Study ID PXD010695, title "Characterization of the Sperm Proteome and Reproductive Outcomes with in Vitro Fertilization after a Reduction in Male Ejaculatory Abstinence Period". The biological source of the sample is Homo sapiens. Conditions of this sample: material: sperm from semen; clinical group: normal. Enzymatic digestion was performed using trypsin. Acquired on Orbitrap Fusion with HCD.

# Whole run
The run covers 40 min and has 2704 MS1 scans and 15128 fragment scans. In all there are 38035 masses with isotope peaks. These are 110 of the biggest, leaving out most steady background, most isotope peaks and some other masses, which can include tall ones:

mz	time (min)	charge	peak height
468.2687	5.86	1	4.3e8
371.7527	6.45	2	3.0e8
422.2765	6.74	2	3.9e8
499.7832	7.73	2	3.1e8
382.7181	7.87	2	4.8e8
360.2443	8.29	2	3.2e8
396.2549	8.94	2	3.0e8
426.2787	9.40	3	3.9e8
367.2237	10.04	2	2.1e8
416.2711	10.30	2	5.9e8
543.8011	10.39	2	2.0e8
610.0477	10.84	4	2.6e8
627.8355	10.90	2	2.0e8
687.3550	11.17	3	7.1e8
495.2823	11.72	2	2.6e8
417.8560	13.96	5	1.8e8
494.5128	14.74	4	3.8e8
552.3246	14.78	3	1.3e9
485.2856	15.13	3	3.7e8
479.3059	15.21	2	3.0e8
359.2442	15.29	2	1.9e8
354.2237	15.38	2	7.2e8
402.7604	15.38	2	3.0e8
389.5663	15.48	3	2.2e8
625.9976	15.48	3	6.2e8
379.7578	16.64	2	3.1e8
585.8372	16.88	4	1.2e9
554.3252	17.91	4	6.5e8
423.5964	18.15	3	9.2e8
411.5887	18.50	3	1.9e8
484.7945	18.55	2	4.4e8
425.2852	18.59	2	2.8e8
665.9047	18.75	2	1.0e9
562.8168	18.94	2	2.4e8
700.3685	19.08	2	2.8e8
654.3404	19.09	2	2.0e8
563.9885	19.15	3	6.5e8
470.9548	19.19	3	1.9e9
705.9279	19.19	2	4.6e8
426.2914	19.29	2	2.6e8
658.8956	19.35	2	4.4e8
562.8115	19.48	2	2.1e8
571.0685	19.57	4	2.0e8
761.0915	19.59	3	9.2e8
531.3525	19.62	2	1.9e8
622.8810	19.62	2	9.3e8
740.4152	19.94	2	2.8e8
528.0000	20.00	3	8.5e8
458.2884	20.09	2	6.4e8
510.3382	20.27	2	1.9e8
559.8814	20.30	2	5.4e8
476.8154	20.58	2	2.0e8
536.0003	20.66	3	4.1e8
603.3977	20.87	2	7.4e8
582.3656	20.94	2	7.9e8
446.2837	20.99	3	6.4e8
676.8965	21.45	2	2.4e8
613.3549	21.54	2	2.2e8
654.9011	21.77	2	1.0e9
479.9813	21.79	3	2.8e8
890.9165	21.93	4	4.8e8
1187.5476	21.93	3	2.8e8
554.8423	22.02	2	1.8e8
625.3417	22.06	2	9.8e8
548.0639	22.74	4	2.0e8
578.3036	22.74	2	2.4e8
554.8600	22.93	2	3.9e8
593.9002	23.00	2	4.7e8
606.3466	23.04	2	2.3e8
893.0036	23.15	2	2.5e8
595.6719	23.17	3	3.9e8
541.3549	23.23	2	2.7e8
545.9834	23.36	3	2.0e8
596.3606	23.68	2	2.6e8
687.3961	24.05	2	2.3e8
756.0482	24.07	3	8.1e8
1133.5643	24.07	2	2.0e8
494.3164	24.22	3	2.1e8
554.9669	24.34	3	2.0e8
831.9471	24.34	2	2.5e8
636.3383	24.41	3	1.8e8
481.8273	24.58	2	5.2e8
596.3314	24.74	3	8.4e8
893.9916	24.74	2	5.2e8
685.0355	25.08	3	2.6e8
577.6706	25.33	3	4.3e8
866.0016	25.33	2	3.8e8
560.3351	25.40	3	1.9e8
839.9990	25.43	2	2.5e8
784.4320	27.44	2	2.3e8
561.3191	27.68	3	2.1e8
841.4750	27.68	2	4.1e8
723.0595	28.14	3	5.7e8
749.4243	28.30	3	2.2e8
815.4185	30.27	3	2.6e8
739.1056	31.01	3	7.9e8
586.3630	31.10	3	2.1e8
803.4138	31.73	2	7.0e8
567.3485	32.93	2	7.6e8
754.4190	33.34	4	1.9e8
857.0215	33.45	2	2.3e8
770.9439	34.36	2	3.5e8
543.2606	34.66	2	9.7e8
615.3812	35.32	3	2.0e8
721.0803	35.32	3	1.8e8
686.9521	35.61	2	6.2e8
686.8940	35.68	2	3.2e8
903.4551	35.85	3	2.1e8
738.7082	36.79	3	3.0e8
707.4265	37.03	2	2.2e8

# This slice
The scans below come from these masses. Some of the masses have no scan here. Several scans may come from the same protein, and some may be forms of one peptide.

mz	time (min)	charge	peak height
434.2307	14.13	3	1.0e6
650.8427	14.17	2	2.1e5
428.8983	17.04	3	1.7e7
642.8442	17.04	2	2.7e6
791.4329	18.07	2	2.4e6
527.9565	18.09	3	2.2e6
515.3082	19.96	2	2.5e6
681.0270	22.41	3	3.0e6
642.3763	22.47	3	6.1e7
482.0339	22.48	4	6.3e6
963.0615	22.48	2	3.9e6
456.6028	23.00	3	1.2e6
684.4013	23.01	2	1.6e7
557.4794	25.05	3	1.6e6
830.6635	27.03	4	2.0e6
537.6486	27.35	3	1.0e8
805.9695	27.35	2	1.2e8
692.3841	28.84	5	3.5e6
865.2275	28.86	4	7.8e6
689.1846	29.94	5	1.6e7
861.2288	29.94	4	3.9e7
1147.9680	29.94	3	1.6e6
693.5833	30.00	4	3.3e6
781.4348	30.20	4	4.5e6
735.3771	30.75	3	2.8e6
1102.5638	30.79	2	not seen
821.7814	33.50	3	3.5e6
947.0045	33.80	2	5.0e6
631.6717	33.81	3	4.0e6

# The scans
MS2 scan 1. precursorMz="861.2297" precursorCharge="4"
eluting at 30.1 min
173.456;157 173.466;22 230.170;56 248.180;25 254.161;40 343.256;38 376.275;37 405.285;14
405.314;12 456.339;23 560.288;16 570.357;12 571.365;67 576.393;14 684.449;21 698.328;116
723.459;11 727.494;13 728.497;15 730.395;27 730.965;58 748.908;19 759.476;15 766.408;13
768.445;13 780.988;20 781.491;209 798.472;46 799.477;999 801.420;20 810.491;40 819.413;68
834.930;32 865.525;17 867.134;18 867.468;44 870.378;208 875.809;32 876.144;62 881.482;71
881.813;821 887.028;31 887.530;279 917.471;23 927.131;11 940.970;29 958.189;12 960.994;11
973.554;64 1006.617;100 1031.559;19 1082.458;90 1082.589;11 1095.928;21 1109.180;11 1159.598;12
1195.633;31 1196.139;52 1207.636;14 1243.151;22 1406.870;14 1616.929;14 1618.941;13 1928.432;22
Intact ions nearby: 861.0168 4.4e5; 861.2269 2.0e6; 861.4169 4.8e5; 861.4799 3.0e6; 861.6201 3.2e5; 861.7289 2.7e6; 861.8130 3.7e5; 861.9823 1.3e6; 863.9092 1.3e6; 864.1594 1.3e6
Labelled peaks: 799.477 [b5+], 881.813 [y20+++], 887.530 [y12++], 781.491 [y10++], 698.328 [internal-PRPTMD], 1006.617 [y7+], 571.365 [b3+], 973.554 [y14++], 730.965 [y9++], 230.170 [tag ion], 1196.139 [y18++ isotope], 810.491 [y5+], 254.161 [internal-PR], 343.256 [b1+], 376.275 [y1+], 834.930 [b13++], 1195.633 [y18++], 940.970 [b15++], 456.339 [b2+], 684.449 [b4+], 748.908 [b11++], 576.393 [y3+], 768.445 [internal-PDTPK(tmt)], 723.459 [y4+]
Best hit: (tmt)-LLDLDPRPTMDGDPDTPK(tmt)PVSFTVK(tmt)
Chance of being right: 99%

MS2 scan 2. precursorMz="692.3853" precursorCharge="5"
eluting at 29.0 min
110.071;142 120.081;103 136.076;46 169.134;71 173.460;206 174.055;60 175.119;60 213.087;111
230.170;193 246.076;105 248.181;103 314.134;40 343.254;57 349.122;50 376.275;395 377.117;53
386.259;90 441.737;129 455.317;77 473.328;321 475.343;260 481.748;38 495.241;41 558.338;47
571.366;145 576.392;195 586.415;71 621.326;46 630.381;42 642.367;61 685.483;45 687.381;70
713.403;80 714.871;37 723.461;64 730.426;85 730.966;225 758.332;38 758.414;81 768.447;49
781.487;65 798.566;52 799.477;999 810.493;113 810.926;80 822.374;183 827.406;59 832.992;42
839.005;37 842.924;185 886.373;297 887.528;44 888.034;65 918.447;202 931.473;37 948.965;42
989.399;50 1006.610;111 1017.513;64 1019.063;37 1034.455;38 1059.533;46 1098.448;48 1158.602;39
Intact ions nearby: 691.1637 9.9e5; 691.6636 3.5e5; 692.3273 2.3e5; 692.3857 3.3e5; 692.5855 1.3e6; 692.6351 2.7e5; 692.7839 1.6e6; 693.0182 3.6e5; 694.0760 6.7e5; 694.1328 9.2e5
Compared with scan 1, this peptide measures about 16.00 Da heavier. Recurring here: scan 1's y1+, y3+, y4+, y5+, y7+, y9++, y10++ and y12++. Shifted by that mass, divided by the ion's charge: that scan's b13++ to 842.924, b15++ to 948.965.
Labelled peaks: 799.477 [b5+], 376.275 [y1+], 475.343 [y2+], 730.966 [y9++], 576.392 [y3+], 230.170 [tag ion], 842.924 [b13++], 571.366 [b3+], 810.493 [y5+], 1006.610 [y7+], 213.087 [internal-DP], 120.081 [Imm-F], 455.317 [internal-PK(tmt)], 781.487 [y10++], 888.034 [y12++ isotope], 723.461 [y4+], 343.254 [b1+], 768.447 [internal-PDTPK(tmt)], 887.528 [y12++], 948.965 [b15++], 314.134 [internal-PDT], 839.005 [y11++]
Best hit: (tmt)-LLDLDPRPTM(ox)DGDPDTPK(tmt)PVSFTVK(tmt)
Chance of being right: 99%

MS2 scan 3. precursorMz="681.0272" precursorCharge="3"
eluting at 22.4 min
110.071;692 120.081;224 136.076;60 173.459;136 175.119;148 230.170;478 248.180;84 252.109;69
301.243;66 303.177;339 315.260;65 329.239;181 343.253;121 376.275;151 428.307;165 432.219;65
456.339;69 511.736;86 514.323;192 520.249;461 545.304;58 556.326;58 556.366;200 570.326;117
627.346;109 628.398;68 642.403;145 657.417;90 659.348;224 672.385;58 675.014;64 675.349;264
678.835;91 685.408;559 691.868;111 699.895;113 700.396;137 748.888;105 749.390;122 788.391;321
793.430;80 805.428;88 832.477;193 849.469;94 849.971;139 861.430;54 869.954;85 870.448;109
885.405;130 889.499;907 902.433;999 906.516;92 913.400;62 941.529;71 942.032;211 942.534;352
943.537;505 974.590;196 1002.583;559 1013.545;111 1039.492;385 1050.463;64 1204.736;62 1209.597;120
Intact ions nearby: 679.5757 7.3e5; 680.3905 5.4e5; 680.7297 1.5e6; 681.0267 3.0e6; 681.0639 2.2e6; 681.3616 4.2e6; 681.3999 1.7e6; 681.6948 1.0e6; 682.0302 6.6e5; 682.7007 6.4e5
Labelled peaks: 902.433 [y7+], 889.499 [b6+], 110.071 [Imm-H], 1002.583 [b7+], 685.408 [b4+], 230.170 [tag ion], 520.249 [y8++], 1039.492 [y8+], 303.177 [y2+], 788.391 [y6+], 675.349 [precursor-NH3+++], 120.081 [Imm-F], 659.348 [y5+], 556.366 [b3+], 974.590 [a7+], 832.477 [b5+], 329.239 [b1+], 428.307 [b2+], 175.119 [y1+], 885.405 [y7-NH3+], 749.390 [b11++ isotope], 1209.597 [y10+], 570.326 [b8++], 691.868 [b10++], 627.346 [b9++], 748.888 [b11++], 678.835 [y11++], 657.417 [a4+], 805.428 [b12++], 511.736 [y8-NH3++], 869.954 [b13++], 252.109 [internal-HN], 301.243 [a1+], 432.219 [y3+], 545.304 [y4+]
Best hit: (tmt)-VVQEFGLHNENLEQR
Chance of being right: 99%

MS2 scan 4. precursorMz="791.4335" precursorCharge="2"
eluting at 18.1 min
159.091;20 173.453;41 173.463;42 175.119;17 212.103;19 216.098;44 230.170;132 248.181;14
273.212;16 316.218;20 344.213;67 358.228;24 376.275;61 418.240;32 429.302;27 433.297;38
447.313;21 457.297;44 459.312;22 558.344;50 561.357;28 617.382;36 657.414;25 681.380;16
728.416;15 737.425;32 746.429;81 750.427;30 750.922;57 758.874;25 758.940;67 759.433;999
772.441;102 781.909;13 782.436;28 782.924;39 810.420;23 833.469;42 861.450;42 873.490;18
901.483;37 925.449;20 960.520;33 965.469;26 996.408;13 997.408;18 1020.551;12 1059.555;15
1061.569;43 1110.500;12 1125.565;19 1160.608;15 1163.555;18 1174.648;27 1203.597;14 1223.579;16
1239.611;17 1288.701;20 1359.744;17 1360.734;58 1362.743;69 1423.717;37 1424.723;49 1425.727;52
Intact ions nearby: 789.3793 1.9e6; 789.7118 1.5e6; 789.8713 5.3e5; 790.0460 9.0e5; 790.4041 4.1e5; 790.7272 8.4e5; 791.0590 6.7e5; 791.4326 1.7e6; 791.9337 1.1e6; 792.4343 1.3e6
Labelled peaks: 759.433 [precursor-CH4SO++], 230.170 [tag ion], 772.441 [b5+], 746.429 [y5-CH4SO+], 344.213 [b1+], 376.275 [y1+], 558.344 [b3+], 457.297 [b2+], 1061.569 [y8-CH4SO+], 861.450 [y6-CH4SO+], 782.924 [precursor-NH3++], 901.483 [b6+], 617.382 [y4-CH4SO+], 960.520 [y7-CH4SO+], 1174.648 [y9-CH4SO+], 429.302 [a2+], 657.414 [b4+], 810.420 [y5+], 459.312 [y2-CH4SO+], 316.218 [a1+], 925.449 [y6+], 1125.565 [y8+], 873.490 [a6+], 681.380 [y4+], 1059.555 [b8+]
Best hit: (tmt)-NLTVDEGTM(ox)K(tmt)
Chance of being right: 99%

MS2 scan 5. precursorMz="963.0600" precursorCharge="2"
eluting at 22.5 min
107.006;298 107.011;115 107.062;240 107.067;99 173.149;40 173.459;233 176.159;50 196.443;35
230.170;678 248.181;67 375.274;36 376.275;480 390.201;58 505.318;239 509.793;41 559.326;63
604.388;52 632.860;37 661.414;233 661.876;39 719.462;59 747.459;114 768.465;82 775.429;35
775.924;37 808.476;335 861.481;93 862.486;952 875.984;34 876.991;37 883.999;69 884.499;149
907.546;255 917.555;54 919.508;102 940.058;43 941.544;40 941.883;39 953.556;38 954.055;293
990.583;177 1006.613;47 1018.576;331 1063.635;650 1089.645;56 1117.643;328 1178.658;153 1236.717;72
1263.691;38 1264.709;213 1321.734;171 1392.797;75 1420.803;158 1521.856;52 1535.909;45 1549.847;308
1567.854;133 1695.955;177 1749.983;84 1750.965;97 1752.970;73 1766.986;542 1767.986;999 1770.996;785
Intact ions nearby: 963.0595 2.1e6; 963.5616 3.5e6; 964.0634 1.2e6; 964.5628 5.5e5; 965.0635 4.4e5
Labelled peaks: 862.486 [b3+], 230.170 [tag ion], 1063.635 [y8+], 376.275 [y1+], 808.476 [y5+], 1018.576 [b5+], 1117.643 [b6+], 1549.847 [b10+], 954.055 [precursor-H2O++], 907.546 [y6+], 505.318 [y2+], 661.414 [y4+], 1264.709 [b7+], 990.583 [a5+], 1321.734 [b8+], 1420.803 [b9+], 1178.658 [y9+], 747.459 [b2+], 919.508 [b4+], 768.465 [y10++], 1236.717 [a7+], 559.326 [b6++], 719.462 [a2+], 390.201 [b1+], 1089.645 [a6+], 604.388 [y3+], 1521.856 [a10+], 1006.613 [y7+], 1535.909 [y10+], 509.793 [b5++], 775.924 [b10++ isotope], 632.860 [b7++], 775.429 [b10++]
Best hit: (tmt)-C(cam)K(tmt)DGVVFGVEK(tmt)
Chance of being right: 99%

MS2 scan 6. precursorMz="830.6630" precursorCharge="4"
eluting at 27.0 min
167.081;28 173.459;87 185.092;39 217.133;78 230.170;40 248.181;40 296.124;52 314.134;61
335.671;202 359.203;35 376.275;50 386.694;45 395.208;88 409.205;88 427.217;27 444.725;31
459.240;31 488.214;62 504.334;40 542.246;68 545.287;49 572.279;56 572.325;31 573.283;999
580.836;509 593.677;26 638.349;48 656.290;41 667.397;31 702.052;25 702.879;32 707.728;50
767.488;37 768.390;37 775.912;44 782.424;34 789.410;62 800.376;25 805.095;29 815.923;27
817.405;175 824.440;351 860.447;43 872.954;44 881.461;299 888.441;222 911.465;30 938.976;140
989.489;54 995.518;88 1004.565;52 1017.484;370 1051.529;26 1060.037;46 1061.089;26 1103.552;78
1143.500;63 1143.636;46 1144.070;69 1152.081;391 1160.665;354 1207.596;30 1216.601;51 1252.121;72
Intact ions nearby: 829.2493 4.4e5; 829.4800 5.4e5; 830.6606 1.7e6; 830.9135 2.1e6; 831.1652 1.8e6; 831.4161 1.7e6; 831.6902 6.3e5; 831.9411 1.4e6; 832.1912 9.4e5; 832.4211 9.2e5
Labelled peaks: 573.283 [b4+], 580.836 [y10++], 1152.081 [y20++], 1017.484 [b8+], 1160.665 [y10+], 824.440 [y14++], 881.461 [y15++], 888.441 [b7+], 817.405 [b6+], 938.976 [y16++], 995.518 [y17++], 1103.552 [y19++], 1252.121 [y22++], 542.246 [internal-PSELD], 488.214 [internal-PFQD], 789.410 [a6+], 314.134 [internal-EPS], 989.489 [a8+], 296.124 [internal-EPS-H2O], 1216.601 [y21++], 545.287 [a4+], 638.349 [y11++], 1060.037 [y18++], 1143.636 [y10-NH3+], 872.954 [y15-NH3++], 775.912 [y13++], 860.447 [a7+], 656.290 [internal-PSELDN], 230.170 [tag ion], 185.092 [internal-PS], 768.390 [y20+++], 359.203 [y3+], 459.240 [b3+], 572.325 [y10-NH3++], 1207.596 [y21-H2O++], 167.081 [internal-PS-H2O], 427.217 [internal-PSEL], 815.923 [y14-NH3++], 1051.529 [y18-NH3++], 800.376 [b6-NH3+]
Best hit: (tmt)-DGGNPFAEPSELDNPFQDPAVIQHRPSR
Chance of being right: 99%

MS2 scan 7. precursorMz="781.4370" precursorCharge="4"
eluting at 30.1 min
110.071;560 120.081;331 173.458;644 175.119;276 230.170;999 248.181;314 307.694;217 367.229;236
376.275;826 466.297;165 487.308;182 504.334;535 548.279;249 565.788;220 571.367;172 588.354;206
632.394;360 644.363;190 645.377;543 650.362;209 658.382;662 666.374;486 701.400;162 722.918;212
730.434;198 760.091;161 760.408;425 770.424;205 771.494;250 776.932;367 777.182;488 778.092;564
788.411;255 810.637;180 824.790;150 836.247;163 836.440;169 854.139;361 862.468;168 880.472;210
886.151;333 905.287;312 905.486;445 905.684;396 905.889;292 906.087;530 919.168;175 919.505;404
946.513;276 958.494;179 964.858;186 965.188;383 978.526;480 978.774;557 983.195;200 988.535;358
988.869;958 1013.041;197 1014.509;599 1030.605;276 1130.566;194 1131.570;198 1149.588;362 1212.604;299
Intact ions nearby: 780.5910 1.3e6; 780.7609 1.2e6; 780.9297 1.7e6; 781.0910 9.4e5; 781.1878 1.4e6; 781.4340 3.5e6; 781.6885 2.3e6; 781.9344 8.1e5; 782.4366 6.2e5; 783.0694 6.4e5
Labelled peaks: none made
Best hit: not identified

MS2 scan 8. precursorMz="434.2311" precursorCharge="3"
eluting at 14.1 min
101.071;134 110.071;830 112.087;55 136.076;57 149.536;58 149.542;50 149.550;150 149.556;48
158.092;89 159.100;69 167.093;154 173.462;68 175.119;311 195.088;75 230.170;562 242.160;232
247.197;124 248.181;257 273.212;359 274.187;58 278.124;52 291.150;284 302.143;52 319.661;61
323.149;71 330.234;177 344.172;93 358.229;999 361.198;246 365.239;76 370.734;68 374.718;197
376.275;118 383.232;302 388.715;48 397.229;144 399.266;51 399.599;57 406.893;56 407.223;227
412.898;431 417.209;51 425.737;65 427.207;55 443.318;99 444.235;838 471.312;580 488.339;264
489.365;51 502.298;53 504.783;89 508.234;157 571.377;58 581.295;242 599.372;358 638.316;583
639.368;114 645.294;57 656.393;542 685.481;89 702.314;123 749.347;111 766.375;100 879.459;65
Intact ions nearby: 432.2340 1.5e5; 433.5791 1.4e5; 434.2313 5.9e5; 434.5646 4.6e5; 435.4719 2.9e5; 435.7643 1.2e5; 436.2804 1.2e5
Labelled peaks: 358.229 [b1+], 444.235 [y3-CH4SO+], 110.071 [Imm-H], 638.316 [y5-CH4SO+], 471.312 [b2+], 230.170 [tag ion], 656.393 [b4+], 412.898 [precursor-CH4SO+++], 599.372 [b3+], 175.119 [y1+], 291.150 [y4-CH4SO++], 361.198 [y2+], 581.295 [y4-CH4SO+], 330.234 [a1+], 508.234 [y3+], 167.093 [internal-GH-CO], 397.229 [b5++], 101.071 [Imm-Q], 702.314 [y5+], 639.368 [b4-NH3+], 766.375 [y6-CH4SO+], 443.318 [a2+], 344.172 [y2-NH3+], 158.092 [y1-NH3+], 195.088 [internal-GH], 323.149 [y4++], 879.459 [y7-CH4SO+], 571.377 [a3+], 645.294 [y4+], 112.087 [Imm-R-NH3], 388.715 [b5-NH3++]
Best hit: (tmt)-QLQGHM(ox)WR
Chance of being right: 99%

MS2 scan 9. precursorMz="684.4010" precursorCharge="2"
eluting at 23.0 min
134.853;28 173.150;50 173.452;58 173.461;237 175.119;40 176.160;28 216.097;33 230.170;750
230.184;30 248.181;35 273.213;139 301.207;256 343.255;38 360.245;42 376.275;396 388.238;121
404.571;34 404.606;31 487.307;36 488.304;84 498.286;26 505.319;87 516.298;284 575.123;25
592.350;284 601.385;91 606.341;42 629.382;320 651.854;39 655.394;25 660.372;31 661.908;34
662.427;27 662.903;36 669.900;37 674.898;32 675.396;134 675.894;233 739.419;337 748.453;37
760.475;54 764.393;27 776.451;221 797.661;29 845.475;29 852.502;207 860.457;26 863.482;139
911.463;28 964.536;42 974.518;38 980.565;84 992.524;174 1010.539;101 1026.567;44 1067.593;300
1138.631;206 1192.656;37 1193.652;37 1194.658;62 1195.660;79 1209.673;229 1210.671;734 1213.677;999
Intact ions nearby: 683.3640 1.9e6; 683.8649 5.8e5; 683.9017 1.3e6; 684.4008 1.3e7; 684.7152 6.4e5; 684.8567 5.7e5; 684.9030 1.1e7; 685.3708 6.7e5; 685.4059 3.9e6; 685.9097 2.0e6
Labelled peaks: 230.170 [tag ion], 376.275 [y1+], 739.419 [y4+], 629.382 [b4+], 1067.593 [y7+], 592.350 [y3+], 516.298 [b3+], 301.207 [b1+], 776.451 [b5+], 852.502 [y5+], 992.524 [b7+], 273.213 [a1+], 863.482 [b6+], 675.396 [precursor-H2O++], 388.238 [b2+], 601.385 [a4+], 505.319 [y2+], 980.565 [y6+], 488.304 [a3+], 360.245 [a2+], 964.536 [a7+], 974.518 [b7-H2O+], 748.453 [a5+], 487.307 [y2-H2O+], 216.097 [internal-SQ], 845.475 [b6-H2O+], 498.286 [b3-H2O+]
Best hit: (tmt)-ASQLFSEK(tmt)
Chance of being right: 99%

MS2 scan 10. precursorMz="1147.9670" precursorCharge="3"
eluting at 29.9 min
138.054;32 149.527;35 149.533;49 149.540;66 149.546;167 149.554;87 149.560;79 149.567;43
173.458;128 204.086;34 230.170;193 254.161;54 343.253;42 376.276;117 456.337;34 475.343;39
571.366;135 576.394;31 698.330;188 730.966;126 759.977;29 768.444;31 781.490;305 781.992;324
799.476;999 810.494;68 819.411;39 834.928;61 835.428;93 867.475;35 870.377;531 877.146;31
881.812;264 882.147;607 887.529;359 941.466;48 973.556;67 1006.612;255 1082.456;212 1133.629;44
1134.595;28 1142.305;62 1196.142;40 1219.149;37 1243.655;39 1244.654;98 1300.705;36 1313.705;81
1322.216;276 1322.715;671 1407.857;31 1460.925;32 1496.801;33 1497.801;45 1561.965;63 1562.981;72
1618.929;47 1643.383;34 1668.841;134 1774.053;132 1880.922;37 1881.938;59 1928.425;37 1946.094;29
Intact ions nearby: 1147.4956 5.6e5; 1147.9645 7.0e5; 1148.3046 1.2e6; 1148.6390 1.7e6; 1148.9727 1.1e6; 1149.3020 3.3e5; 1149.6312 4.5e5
The same neutral mass as scan 1, in a different charge state and at about the same time. The peaks in common include scan 1's y1+, y3+, y5+, y7+, y9++, y10++, y12++ and y14++.
Labelled peaks: 799.476 [b5+], 1322.715 [y20++ isotope], 887.529 [y12++], 781.992 [y10++ isotope], 781.490 [y10++], 1322.216 [y20++], 1006.612 [y7+], 230.170 [tag ion], 698.330 [internal-PRPTMD], 571.366 [b3+], 1668.841 [b13+], 1774.053 [y12+], 730.966 [y9++], 376.276 [y1+], 835.428 [b13++ isotope], 1313.705 [y20-NH3++], 1562.981 [y10+ isotope], 810.494 [y5+], 973.556 [y14++], 1561.965 [y10+], 834.928 [b13++], 1881.938 [b15+ isotope], 254.161 [internal-PR], 1497.801 [b11+ isotope], 343.253 [b1+], 475.343 [y2+], 1880.922 [b15+], 456.337 [b2+], 1496.801 [b11+], 1460.925 [y9+], 576.394 [y3+], 768.444 [internal-PDTPK(tmt)], 1946.094 [y14+]
Best hit: (tmt)-LLDLDPRPTMDGDPDTPK(tmt)PVSFTVK(tmt)
Chance of being right: 99%

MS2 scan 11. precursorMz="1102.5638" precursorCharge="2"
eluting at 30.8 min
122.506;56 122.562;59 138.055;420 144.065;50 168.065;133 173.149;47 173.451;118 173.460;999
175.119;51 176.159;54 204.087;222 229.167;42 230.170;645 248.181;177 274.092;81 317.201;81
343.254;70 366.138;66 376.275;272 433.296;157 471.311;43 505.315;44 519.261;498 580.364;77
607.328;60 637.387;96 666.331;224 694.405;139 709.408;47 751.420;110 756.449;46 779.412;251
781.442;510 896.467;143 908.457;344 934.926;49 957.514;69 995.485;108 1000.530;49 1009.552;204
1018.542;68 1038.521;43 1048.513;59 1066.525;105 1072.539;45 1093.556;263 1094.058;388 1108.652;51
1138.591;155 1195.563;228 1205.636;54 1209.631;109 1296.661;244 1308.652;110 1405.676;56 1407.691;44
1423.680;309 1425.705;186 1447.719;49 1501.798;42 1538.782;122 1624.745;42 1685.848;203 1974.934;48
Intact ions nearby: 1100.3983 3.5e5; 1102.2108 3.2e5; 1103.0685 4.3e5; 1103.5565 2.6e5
Labelled peaks: 230.170 [tag ion], 781.442 [y6+], 519.261 [b3+], 1094.058 [precursor-H2O++ isotope], 908.457 [b6+], 1423.680 [b11+], 376.275 [y1+], 1093.556 [precursor-H2O++], 779.412 [b5+], 1296.661 [y11+], 1195.563 [b9+], 666.331 [b4+], 1009.552 [y8+], 1685.848 [y14+], 1425.705 [y12+], 433.296 [y2+], 1138.591 [y9+], 896.467 [y7+], 694.405 [y5+], 1538.782 [y13+], 751.420 [a5+], 1308.652 [b10+], 1209.631 [y10+], 995.485 [b7+], 1066.525 [b8+], 637.387 [y4+], 317.201 [b1+], 580.364 [y3+], 1048.513 [b8-H2O+], 1405.676 [b11-H2O+], 1407.691 [y12-H2O+], 1624.745 [b14+]
Best hit: (tmt)-SSDFLESAELDSGGFGK(tmt)
Chance of being right: 99%

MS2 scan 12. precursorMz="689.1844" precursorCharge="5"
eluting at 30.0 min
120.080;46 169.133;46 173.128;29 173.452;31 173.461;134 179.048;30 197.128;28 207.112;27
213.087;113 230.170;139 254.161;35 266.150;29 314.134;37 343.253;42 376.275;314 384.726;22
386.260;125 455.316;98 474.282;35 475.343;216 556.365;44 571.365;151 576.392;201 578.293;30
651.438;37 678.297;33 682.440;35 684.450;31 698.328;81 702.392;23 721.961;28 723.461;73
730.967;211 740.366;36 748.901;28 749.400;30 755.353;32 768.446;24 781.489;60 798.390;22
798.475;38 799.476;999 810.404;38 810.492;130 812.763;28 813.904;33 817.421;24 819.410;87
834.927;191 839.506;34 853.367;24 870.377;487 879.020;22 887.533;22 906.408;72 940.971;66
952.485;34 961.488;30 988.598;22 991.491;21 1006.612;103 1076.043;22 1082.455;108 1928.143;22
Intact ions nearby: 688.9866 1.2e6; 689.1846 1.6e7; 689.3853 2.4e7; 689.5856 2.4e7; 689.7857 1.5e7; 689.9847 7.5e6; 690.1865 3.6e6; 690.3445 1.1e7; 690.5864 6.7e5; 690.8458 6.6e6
Same neutral mass as scan 1, in a different charge state and at about the same time. The peaks in common include that scan's y1+, y3+, y4+, y5+, y7+, y9++, y10++ and y12++.
Labelled peaks: 799.476 [b5+], 376.275 [y1+], 475.343 [y2+], 730.967 [y9++], 576.392 [y3+], 834.927 [b13++], 571.365 [b3+], 230.170 [tag ion], 810.492 [y5+], 213.087 [internal-DP], 1006.612 [y7+], 455.316 [internal-PK(tmt)], 698.328 [internal-PRPTMD], 723.461 [y4+], 940.971 [b15++], 781.489 [y10++], 169.133 [internal-PV-CO], 120.080 [Imm-F], 556.365 [internal-TPK(tmt)], 343.253 [b1+], 314.134 [internal-PDT], 651.438 [internal-PK(tmt)PV], 682.440 [y8++], 254.161 [internal-PR], 684.450 [b4+], 749.400 [b11++ isotope], 197.128 [internal-PV], 748.901 [b11++], 721.961 [y9-H2O++], 812.763 [b18+++], 768.446 [internal-PDTPK(tmt)], 879.020 [y12-NH3++], 988.598 [y7-H2O+], 887.533 [y12++], 991.491 [b16++]
Best hit: (tmt)-LLDLDPRPTMDGDPDTPK(tmt)PVSFTVK(tmt)
Chance of being right: 99%

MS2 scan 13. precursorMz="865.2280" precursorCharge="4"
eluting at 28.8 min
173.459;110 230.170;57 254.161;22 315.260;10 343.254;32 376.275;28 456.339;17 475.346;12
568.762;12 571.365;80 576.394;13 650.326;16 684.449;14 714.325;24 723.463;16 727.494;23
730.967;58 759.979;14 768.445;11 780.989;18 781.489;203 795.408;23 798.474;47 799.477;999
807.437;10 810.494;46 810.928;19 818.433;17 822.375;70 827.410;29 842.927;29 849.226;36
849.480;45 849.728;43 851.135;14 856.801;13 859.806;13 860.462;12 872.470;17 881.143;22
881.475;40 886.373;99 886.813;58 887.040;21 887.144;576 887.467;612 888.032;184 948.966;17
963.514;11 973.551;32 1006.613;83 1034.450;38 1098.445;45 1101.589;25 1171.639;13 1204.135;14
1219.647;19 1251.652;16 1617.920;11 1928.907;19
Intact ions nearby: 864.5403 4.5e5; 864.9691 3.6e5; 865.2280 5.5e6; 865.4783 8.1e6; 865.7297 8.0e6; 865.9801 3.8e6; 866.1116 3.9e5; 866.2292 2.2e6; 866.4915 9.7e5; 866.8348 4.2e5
Same neutral mass as scan 2, at another charge and at about the same time. Shared peaks include that scan's y1+, y2+, y3+, y4+, y5+, y7+, y9++ and y10++.
Labelled peaks: 799.477 [b5+], 887.144 [y20+++], 781.489 [y10++], 1006.613 [y7+], 571.365 [b3+], 730.967 [y9++], 230.170 [tag ion], 810.494 [y5+], 849.480 [precursor-CH4SO++++ isotope], 849.728 [precursor-CH4SO++++ 2nd isotope], 849.226 [precursor-CH4SO++++], 343.254 [b1+], 973.551 [y14++], 842.927 [b13++], 376.275 [y1+], 714.325 [internal-PRPTM(ox)D], 254.161 [internal-PR], 456.339 [b2+], 948.966 [b15++], 723.463 [y4+], 684.449 [b4+], 576.394 [y3+], 475.346 [y2+], 768.445 [internal-PDTPK(tmt)], 315.260 [a1+]
Best hit: (tmt)-LLDLDPRPTM(ox)DGDPDTPK(tmt)PVSFTVK(tmt)
Chance of being right: 99%

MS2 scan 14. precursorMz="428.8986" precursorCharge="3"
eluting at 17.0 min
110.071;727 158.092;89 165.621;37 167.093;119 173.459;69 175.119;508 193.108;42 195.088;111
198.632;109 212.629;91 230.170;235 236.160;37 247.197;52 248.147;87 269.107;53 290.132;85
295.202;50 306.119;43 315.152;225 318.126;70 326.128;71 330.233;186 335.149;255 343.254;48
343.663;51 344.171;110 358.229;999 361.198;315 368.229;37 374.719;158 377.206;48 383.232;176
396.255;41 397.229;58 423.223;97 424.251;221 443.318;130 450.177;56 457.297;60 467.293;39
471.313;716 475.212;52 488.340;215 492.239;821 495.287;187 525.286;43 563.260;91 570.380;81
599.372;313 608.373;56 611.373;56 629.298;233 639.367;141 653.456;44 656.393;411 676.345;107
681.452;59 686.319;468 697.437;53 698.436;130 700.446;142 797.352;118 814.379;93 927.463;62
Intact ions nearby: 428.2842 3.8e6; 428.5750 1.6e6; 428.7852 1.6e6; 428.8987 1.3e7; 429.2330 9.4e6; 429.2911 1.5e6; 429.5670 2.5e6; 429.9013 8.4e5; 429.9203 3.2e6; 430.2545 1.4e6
Relative to scan 8, the neutral mass is about 16.00 Da lighter. The peaks in common include that scan's b1+, b2+, b3+, b4+, b5++, y1+ and y2+. Moved by the same mass, divided by the ion's charge: that scan's y3+ to 492.239, y4+ to 629.298, y4++ to 315.152, y5+ to 686.319.
Labelled peaks: 358.229 [b1+], 492.239 [y3+], 110.071 [Imm-H], 471.313 [b2+], 175.119 [y1+], 686.319 [y5+], 656.393 [b4+], 361.198 [y2+], 599.372 [b3+], 335.149 [y5-NH3++], 230.170 [tag ion], 629.298 [y4+], 315.152 [y4++], 330.233 [a1+], 639.367 [b4-NH3+], 443.318 [a2+], 167.093 [internal-GH-CO], 797.352 [y6-NH3+], 195.088 [internal-GH], 344.171 [y2-NH3+], 423.223 [precursor-NH3+++], 814.379 [y6+], 158.092 [y1-NH3+], 290.132 [internal-MW-CO], 326.128 [internal-GHM], 318.126 [internal-MW], 927.463 [y7+], 397.229 [b5++], 269.107 [internal-HM], 475.212 [y3-NH3+], 343.663 [y5++]
Best hit: (tmt)-QLQGHMWR
Chance of being right: 99%

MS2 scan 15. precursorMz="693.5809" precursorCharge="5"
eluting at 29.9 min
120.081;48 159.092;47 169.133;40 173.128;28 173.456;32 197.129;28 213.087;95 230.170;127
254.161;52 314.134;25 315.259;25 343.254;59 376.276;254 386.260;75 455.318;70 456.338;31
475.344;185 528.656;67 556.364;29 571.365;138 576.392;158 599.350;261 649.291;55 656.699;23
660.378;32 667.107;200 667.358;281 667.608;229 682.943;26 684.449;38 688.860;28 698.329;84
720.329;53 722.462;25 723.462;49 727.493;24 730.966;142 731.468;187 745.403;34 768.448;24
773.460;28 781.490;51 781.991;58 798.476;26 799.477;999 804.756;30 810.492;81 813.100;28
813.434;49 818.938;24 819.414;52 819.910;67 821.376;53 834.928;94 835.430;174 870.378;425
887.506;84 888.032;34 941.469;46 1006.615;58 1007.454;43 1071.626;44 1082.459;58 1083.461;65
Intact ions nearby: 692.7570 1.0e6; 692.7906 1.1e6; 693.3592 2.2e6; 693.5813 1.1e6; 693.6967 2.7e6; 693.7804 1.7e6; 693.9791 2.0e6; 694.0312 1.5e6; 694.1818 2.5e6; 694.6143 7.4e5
Against scan 1, the neutral mass is about 21.98 Da heavier. Recurring here: that scan's b13++, y1+, y3+, y4+, y5+, y7+, y9++ and y10++.
Labelled peaks: 799.477 [b5+], 599.350 [y12+++], 376.276 [y1+], 731.468 [y9++ isotope], 475.344 [y2+], 835.430 [b13++ isotope], 576.392 [y3+], 730.966 [y9++], 571.365 [b3+], 230.170 [tag ion], 213.087 [internal-DP], 834.928 [b13++], 698.329 [internal-PRPTMD], 810.492 [y5+], 455.318 [internal-PK(tmt)], 343.254 [b1+], 781.991 [y10++ isotope], 1006.615 [y7+], 254.161 [internal-PR], 781.490 [y10++], 723.462 [y4+], 120.081 [Imm-F], 169.133 [internal-PV-CO], 684.449 [b4+], 456.338 [b2+], 804.756 [y18+++], 556.364 [internal-TPK(tmt)], 197.129 [internal-PV], 315.259 [a1+], 656.699 [y14+++]
Best hit: (tmt)-LLDLDPRPTMDGDPDTPK(tmt)PVSFTVK(tmt) plus a sodium ion in place of a proton (+21.982 Da), site not determined
Chance of being right: 90%

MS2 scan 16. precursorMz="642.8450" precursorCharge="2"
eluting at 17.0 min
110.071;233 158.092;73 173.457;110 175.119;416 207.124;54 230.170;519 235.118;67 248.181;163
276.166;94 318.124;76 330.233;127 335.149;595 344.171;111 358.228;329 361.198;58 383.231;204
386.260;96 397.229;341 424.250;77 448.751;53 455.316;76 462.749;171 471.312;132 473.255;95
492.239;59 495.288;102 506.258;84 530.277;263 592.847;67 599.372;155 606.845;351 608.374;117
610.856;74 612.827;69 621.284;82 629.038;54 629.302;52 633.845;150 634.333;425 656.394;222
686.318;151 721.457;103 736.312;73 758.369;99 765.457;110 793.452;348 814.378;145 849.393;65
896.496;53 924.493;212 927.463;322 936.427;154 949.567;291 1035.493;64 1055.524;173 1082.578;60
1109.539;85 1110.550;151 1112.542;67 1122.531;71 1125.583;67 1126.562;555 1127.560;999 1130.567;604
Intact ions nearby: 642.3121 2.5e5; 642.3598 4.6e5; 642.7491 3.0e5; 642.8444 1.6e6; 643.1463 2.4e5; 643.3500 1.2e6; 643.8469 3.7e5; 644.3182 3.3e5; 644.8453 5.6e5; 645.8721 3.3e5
Same neutral mass as scan 14, at another charge and at about the same time. Recurring here: that scan's b5++, y1+, y2+, y3+, y4+, y5+, y6+ and y7+.
Labelled peaks: 335.149 [y5-NH3++], 230.170 [tag ion], 634.333 [precursor-NH3++], 175.119 [y1+], 793.452 [b5+], 397.229 [b5++], 358.228 [b1+], 927.463 [y7+], 110.071 [Imm-H], 656.394 [b4+], 924.493 [b6+], 462.749 [b6++], 599.372 [b3+], 686.318 [y5+], 633.845 [precursor-H2O++], 814.378 [y6+], 471.312 [b2+], 330.233 [a1+], 344.171 [y2-NH3+], 765.457 [a5+], 318.124 [internal-MW], 158.092 [y1-NH3+], 492.239 [y3+], 361.198 [y2+], 896.496 [a6+], 629.302 [y4+]
Best hit: (tmt)-QLQGHMWR
Chance of being right: 99%

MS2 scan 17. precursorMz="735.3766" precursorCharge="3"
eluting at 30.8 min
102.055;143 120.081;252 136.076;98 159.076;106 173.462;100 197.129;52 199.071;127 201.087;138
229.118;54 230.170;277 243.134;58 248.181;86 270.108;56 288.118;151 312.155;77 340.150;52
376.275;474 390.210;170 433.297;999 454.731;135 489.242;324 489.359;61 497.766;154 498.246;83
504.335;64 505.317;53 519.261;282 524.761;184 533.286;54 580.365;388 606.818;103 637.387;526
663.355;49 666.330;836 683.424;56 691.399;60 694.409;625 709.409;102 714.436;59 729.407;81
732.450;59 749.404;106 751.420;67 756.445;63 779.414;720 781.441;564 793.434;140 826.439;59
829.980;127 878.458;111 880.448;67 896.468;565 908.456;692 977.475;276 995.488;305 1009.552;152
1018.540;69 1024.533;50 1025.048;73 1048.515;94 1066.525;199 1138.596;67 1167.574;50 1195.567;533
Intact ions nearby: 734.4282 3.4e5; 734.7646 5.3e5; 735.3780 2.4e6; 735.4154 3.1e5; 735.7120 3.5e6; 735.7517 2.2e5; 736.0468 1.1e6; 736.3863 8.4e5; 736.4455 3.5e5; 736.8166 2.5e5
Same neutral mass as scan 11, at another charge and at about the same time. The peaks in common include scan 11's y2+, y3+, y4+, y5+, y6+, y7+, y8+ and y9+.
Labelled peaks: 433.297 [y2+], 666.330 [b4+], 779.414 [b5+], 908.456 [b6+], 694.409 [y5+], 896.468 [y7+], 781.441 [y6+], 1195.567 [b9+], 637.387 [y4+], 376.275 [y1+], 580.365 [y3+], 995.488 [b7+], 519.261 [b3+], 230.170 [tag ion], 977.475 [b7-H2O+], 120.081 [Imm-F], 1066.525 [b8+], 1009.552 [y8+], 288.118 [internal-ESA], 102.055 [Imm-E], 201.087 [internal-AE], 878.458 [y7-H2O+], 159.076 [internal-SA], 1048.515 [b8-H2O+], 751.420 [a5+], 1138.596 [y9+], 243.134 [internal-LE], 270.108 [internal-ESA-H2O], 229.118 [internal-LD], 1167.574 [a9+]
Best hit: (tmt)-SSDFLESAELDSGGFGK(tmt)
Chance of being right: 99%

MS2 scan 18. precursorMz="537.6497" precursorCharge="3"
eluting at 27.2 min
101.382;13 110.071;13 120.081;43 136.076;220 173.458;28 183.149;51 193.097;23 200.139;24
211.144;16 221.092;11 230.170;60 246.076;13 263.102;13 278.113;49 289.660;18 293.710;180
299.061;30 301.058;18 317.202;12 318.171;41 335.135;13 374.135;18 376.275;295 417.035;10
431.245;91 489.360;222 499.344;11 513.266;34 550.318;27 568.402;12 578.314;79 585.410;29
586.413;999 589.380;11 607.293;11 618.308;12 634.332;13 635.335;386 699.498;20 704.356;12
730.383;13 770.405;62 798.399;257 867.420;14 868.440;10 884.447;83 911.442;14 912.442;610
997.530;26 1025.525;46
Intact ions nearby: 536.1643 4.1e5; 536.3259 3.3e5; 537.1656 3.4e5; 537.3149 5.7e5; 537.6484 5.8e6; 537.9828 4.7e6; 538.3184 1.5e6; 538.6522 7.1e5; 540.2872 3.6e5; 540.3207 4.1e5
Labelled peaks: 586.413 [y3+], 912.442 [b6+], 635.335 [b4+], 376.275 [y1+], 798.399 [b5+], 489.360 [y2+], 136.076 [Imm-Y], 293.710 [y3++], 431.245 [b2+], 884.447 [a6+], 578.314 [b3+], 770.405 [a5+], 230.170 [tag ion], 183.149 [internal-IP-CO], 278.113 [internal-YN], 1025.525 [b7+], 120.081 [Imm-F], 550.318 [a3+], 997.530 [a7+], 193.097 [internal-GY-CO], 699.498 [y4+], 211.144 [internal-IP], 335.135 [internal-GYN], 618.308 [b4-NH3+], 568.402 [y3-H2O+], 317.202 [b1+], 221.092 [internal-GY]
Best hit: (tmt)-SNFGYNIPLK(tmt)
Chance of being right: 99%

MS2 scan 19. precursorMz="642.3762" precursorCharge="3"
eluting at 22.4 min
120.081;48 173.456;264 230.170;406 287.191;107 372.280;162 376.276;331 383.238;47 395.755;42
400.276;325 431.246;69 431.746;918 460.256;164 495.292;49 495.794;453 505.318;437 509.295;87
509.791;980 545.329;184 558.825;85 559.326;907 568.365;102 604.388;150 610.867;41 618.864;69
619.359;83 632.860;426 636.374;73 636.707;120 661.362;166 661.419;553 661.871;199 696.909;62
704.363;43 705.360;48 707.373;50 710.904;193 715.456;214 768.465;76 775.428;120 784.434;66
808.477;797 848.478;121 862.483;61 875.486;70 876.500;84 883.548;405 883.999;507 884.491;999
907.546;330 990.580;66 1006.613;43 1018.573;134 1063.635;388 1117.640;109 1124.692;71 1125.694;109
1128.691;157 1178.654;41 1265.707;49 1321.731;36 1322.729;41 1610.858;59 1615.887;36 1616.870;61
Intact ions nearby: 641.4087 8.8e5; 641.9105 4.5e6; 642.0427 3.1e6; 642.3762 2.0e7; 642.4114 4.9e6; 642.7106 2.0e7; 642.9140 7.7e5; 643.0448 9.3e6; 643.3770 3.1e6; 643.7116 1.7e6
The same neutral mass as scan 5, in a different charge state and at about the same time. Recurring here: scan 5's y2+, y3+, y5+, y6+, y7+, y8+, y9+ and y10++.
Labelled peaks: 509.791 [b5++], 431.746 [b3++], 559.326 [b6++], 808.477 [y5+], 505.318 [y2+], 632.860 [b7++], 230.170 [tag ion], 1063.635 [y8+], 376.276 [y1+], 907.546 [y6+], 710.904 [b9++], 460.256 [b4++], 604.388 [y3+], 1018.573 [b5+], 775.428 [b10++], 636.707 [precursor-NH3+++], 1117.640 [b6+], 768.465 [y10++], 636.374 [precursor-H2O+++], 990.580 [a5+], 862.483 [b3+], 495.292 [y7-NH3++], 120.081 [Imm-F], 1006.613 [y7+], 1322.729 [b8+ isotope], 1178.654 [y9+], 1321.731 [b8+]
Best hit: (tmt)-C(cam)K(tmt)DGVVFGVEK(tmt)
Chance of being right: 99%

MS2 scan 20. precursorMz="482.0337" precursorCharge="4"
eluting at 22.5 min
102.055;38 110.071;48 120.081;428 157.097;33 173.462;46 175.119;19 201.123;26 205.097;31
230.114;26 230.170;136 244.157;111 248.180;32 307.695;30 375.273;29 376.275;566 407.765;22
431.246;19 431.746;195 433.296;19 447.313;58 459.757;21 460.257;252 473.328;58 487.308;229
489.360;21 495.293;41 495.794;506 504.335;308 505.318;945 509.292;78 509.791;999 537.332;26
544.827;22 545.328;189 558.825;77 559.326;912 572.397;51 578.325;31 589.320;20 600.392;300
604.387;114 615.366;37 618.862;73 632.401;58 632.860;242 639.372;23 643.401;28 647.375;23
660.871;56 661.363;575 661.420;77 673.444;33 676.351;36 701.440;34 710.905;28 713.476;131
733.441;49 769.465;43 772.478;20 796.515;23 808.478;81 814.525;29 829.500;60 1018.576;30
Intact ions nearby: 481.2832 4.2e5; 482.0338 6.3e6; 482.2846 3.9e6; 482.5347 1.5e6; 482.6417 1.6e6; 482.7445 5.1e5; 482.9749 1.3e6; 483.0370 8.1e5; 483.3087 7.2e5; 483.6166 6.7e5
The same neutral mass as scan 5, in a different charge state and at about the same time. Recurring here: scan 5's b5+, b5++, b6++, b7++, y1+, y2+, y3+ and y5+.
Labelled peaks: 509.791 [b5++], 505.318 [y2+], 559.326 [b6++], 376.275 [y1+], 120.081 [Imm-F], 460.257 [b4++], 632.860 [b7++], 487.308 [y2-H2O+], 431.746 [b3++], 230.170 [tag ion], 604.387 [y3+], 244.157 [y2-H2O++], 808.478 [y5+], 495.293 [y7-NH3++], 102.055 [Imm-E], 157.097 [internal-GV], 205.097 [internal-FG], 1018.576 [b5+], 710.905 [b9++], 643.401 [y4-H2O+]
Best hit: (tmt)-C(cam)K(tmt)DGVVFGVEK(tmt)
Chance of being right: 99%
Apparently also in the isolation window: (tmt)-VTGIITQGAK(tmt), charge 3, m/z 482.64; its peaks: 447.313 [y2+], 504.335 [y3+], 600.392 [b4+], 713.476 [b5+], 733.441 [y5+], 814.525 [b6+]

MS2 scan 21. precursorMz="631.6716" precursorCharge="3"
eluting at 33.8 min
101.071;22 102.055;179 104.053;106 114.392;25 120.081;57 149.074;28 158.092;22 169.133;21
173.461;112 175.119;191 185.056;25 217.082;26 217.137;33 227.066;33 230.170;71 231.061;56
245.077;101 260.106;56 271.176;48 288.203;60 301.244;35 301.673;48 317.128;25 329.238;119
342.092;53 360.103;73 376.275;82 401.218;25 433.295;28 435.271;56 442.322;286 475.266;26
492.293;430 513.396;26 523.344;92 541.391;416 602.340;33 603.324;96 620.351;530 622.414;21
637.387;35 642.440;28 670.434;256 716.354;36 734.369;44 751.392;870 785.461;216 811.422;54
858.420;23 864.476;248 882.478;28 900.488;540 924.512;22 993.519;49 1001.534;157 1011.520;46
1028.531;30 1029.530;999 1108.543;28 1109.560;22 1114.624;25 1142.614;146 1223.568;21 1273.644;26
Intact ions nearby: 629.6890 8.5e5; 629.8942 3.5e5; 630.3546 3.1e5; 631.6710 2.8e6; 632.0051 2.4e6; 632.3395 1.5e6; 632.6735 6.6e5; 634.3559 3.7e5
Labelled peaks: 1029.530 [b7+], 751.392 [y6+], 900.488 [b6+], 620.351 [y5+], 492.293 [y4+], 541.391 [b3+], 442.322 [b2+], 670.434 [b4+], 864.476 [y7+], 785.461 [b5+], 175.119 [y1+], 102.055 [Imm-E], 1001.534 [a7+], 1142.614 [b8+], 329.238 [b1+], 104.053 [Imm-M], 245.077 [internal-ED], 603.324 [y5-NH3+], 360.103 [internal-EDD], 230.170 [tag ion], 288.203 [y2+], 120.081 [Imm-F], 435.271 [y3+], 231.061 [internal-DD], 260.106 [internal-MQ], 342.092 [internal-EDD-H2O], 993.519 [y8+], 271.176 [y2-NH3+], 1011.520 [b7-H2O+], 734.369 [y6-NH3+], 301.244 [a1+], 227.066 [internal-ED-H2O], 882.478 [b6-H2O+], 642.440 [a4+], 1108.543 [y9+], 513.396 [a3+], 1273.644 [b9+], 217.082 [internal-ED-CO], 475.266 [y4-NH3+], 317.128 [internal-MQG], 1114.624 [a8+], 158.092 [y1-NH3+], 101.071 [Imm-Q], 1223.568 [y10+]
Best hit: (tmt)-VLVEDDEIMQGFIR
Chance of being right: 99%

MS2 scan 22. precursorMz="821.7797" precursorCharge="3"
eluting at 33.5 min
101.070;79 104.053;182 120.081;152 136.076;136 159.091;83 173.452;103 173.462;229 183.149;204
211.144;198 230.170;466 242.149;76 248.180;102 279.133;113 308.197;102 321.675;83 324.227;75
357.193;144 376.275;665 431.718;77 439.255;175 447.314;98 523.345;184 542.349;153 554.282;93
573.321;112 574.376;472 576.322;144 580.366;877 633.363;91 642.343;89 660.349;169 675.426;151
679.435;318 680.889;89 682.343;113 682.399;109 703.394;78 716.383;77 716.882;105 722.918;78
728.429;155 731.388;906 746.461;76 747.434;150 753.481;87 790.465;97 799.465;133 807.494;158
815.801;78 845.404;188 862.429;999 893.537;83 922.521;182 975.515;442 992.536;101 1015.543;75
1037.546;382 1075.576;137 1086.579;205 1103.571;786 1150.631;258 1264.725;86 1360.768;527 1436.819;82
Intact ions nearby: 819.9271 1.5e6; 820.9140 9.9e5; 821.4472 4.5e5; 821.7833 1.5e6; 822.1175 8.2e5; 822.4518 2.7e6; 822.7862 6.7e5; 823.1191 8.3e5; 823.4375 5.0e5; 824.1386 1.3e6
Labelled peaks: 862.429 [b8+], 731.388 [b7+], 580.366 [y3+], 1103.571 [b10+], 376.275 [y1+], 1360.768 [y10+], 230.170 [tag ion], 975.515 [b9+], 1037.546 [y7+], 679.435 [y4+], 1150.631 [y8+], 183.149 [internal-PL-CO], 211.144 [internal-PL], 523.345 [y2+], 104.053 [Imm-M], 922.521 [y6+], 439.255 [internal-PLLD], 660.349 [b6+], 807.494 [y5+], 120.081 [Imm-F], 1075.576 [a10+], 682.343 [internal-PLLDN(deam)Q], 573.321 [b5+], 790.465 [y5-NH3+], 554.282 [internal-PLLDN(deam)], 642.343 [b6-H2O+], 680.889 [y10++], 101.070 [Imm-Q], 703.394 [a7+], 242.149 [internal-LQ], 324.227 [internal-PLL]
Best hit: (tmt)-AGGSASAMLQPLLDN(deam)QVGFK(tmt)
Chance of being right: 99%

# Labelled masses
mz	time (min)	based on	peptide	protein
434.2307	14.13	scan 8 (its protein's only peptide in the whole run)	(tmt)-QLQGHM(ox)WR	ENOPH1 (rests on one peptide)
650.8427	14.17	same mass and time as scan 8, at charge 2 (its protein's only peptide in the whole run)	(tmt)-QLQGHM(ox)WR	ENOPH1 (rests on one peptide)
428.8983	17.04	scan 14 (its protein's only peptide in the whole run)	(tmt)-QLQGHMWR	ENOPH1 (rests on one peptide)
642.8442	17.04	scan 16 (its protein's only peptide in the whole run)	(tmt)-QLQGHMWR	ENOPH1 (rests on one peptide)
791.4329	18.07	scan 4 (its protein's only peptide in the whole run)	(tmt)-NLTVDEGTM(ox)K(tmt)	HAGH (rests on one peptide)
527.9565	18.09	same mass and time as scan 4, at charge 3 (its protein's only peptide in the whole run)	(tmt)-NLTVDEGTM(ox)K(tmt)	HAGH (rests on one peptide)
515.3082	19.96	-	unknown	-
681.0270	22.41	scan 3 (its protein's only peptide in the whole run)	(tmt)-VVQEFGLHNENLEQR	TUT7 (rests on one peptide)
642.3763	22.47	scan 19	(tmt)-C(cam)K(tmt)DGVVFGVEK(tmt)	PSMA3
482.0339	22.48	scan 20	(tmt)-C(cam)K(tmt)DGVVFGVEK(tmt)	PSMA3
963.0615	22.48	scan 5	(tmt)-C(cam)K(tmt)DGVVFGVEK(tmt)	PSMA3
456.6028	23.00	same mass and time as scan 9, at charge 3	(tmt)-ASQLFSEK(tmt)	SH3GL3
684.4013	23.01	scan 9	(tmt)-ASQLFSEK(tmt)	SH3GL3
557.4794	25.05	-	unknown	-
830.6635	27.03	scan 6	(tmt)-DGGNPFAEPSELDNPFQDPAVIQHRPSR	SCAMP3
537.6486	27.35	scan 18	(tmt)-SNFGYNIPLK(tmt)	PSMA3
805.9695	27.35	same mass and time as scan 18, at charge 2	(tmt)-SNFGYNIPLK(tmt)	PSMA3
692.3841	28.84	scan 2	(tmt)-LLDLDPRPTM(ox)DGDPDTPK(tmt)PVSFTVK(tmt)	CAMP
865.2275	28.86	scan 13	(tmt)-LLDLDPRPTM(ox)DGDPDTPK(tmt)PVSFTVK(tmt)	CAMP
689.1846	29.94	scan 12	(tmt)-LLDLDPRPTMDGDPDTPK(tmt)PVSFTVK(tmt)	CAMP
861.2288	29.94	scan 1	(tmt)-LLDLDPRPTMDGDPDTPK(tmt)PVSFTVK(tmt)	CAMP
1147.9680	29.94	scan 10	(tmt)-LLDLDPRPTMDGDPDTPK(tmt)PVSFTVK(tmt)	CAMP
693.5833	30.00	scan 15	(tmt)-LLDLDPRPTMDGDPDTPK(tmt)PVSFTVK(tmt) plus a sodium ion in place of a proton (+21.982 Da), site not determined	CAMP
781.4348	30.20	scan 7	unknown	-
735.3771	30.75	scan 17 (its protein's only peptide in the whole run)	(tmt)-SSDFLESAELDSGGFGK(tmt)	RIPK1 (rests on one peptide)
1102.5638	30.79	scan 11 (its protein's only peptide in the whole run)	(tmt)-SSDFLESAELDSGGFGK(tmt)	RIPK1 (rests on one peptide)
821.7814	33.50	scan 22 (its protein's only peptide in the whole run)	(tmt)-AGGSASAMLQPLLDN(deam)QVGFK(tmt)	PSMB1 (rests on one peptide)
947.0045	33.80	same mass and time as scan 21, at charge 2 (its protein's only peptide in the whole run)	(tmt)-VLVEDDEIMQGFIR	PAEP (rests on one peptide)
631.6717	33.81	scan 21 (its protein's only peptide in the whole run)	(tmt)-VLVEDDEIMQGFIR	PAEP (rests on one peptide)

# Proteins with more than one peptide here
- Scans 5, 18, 19 and 20: 2 peptides of Proteasome subunit alpha type-3 (PSMA3, P25788). These scans cover residues 42-52 and 101-110 of its 255 residues.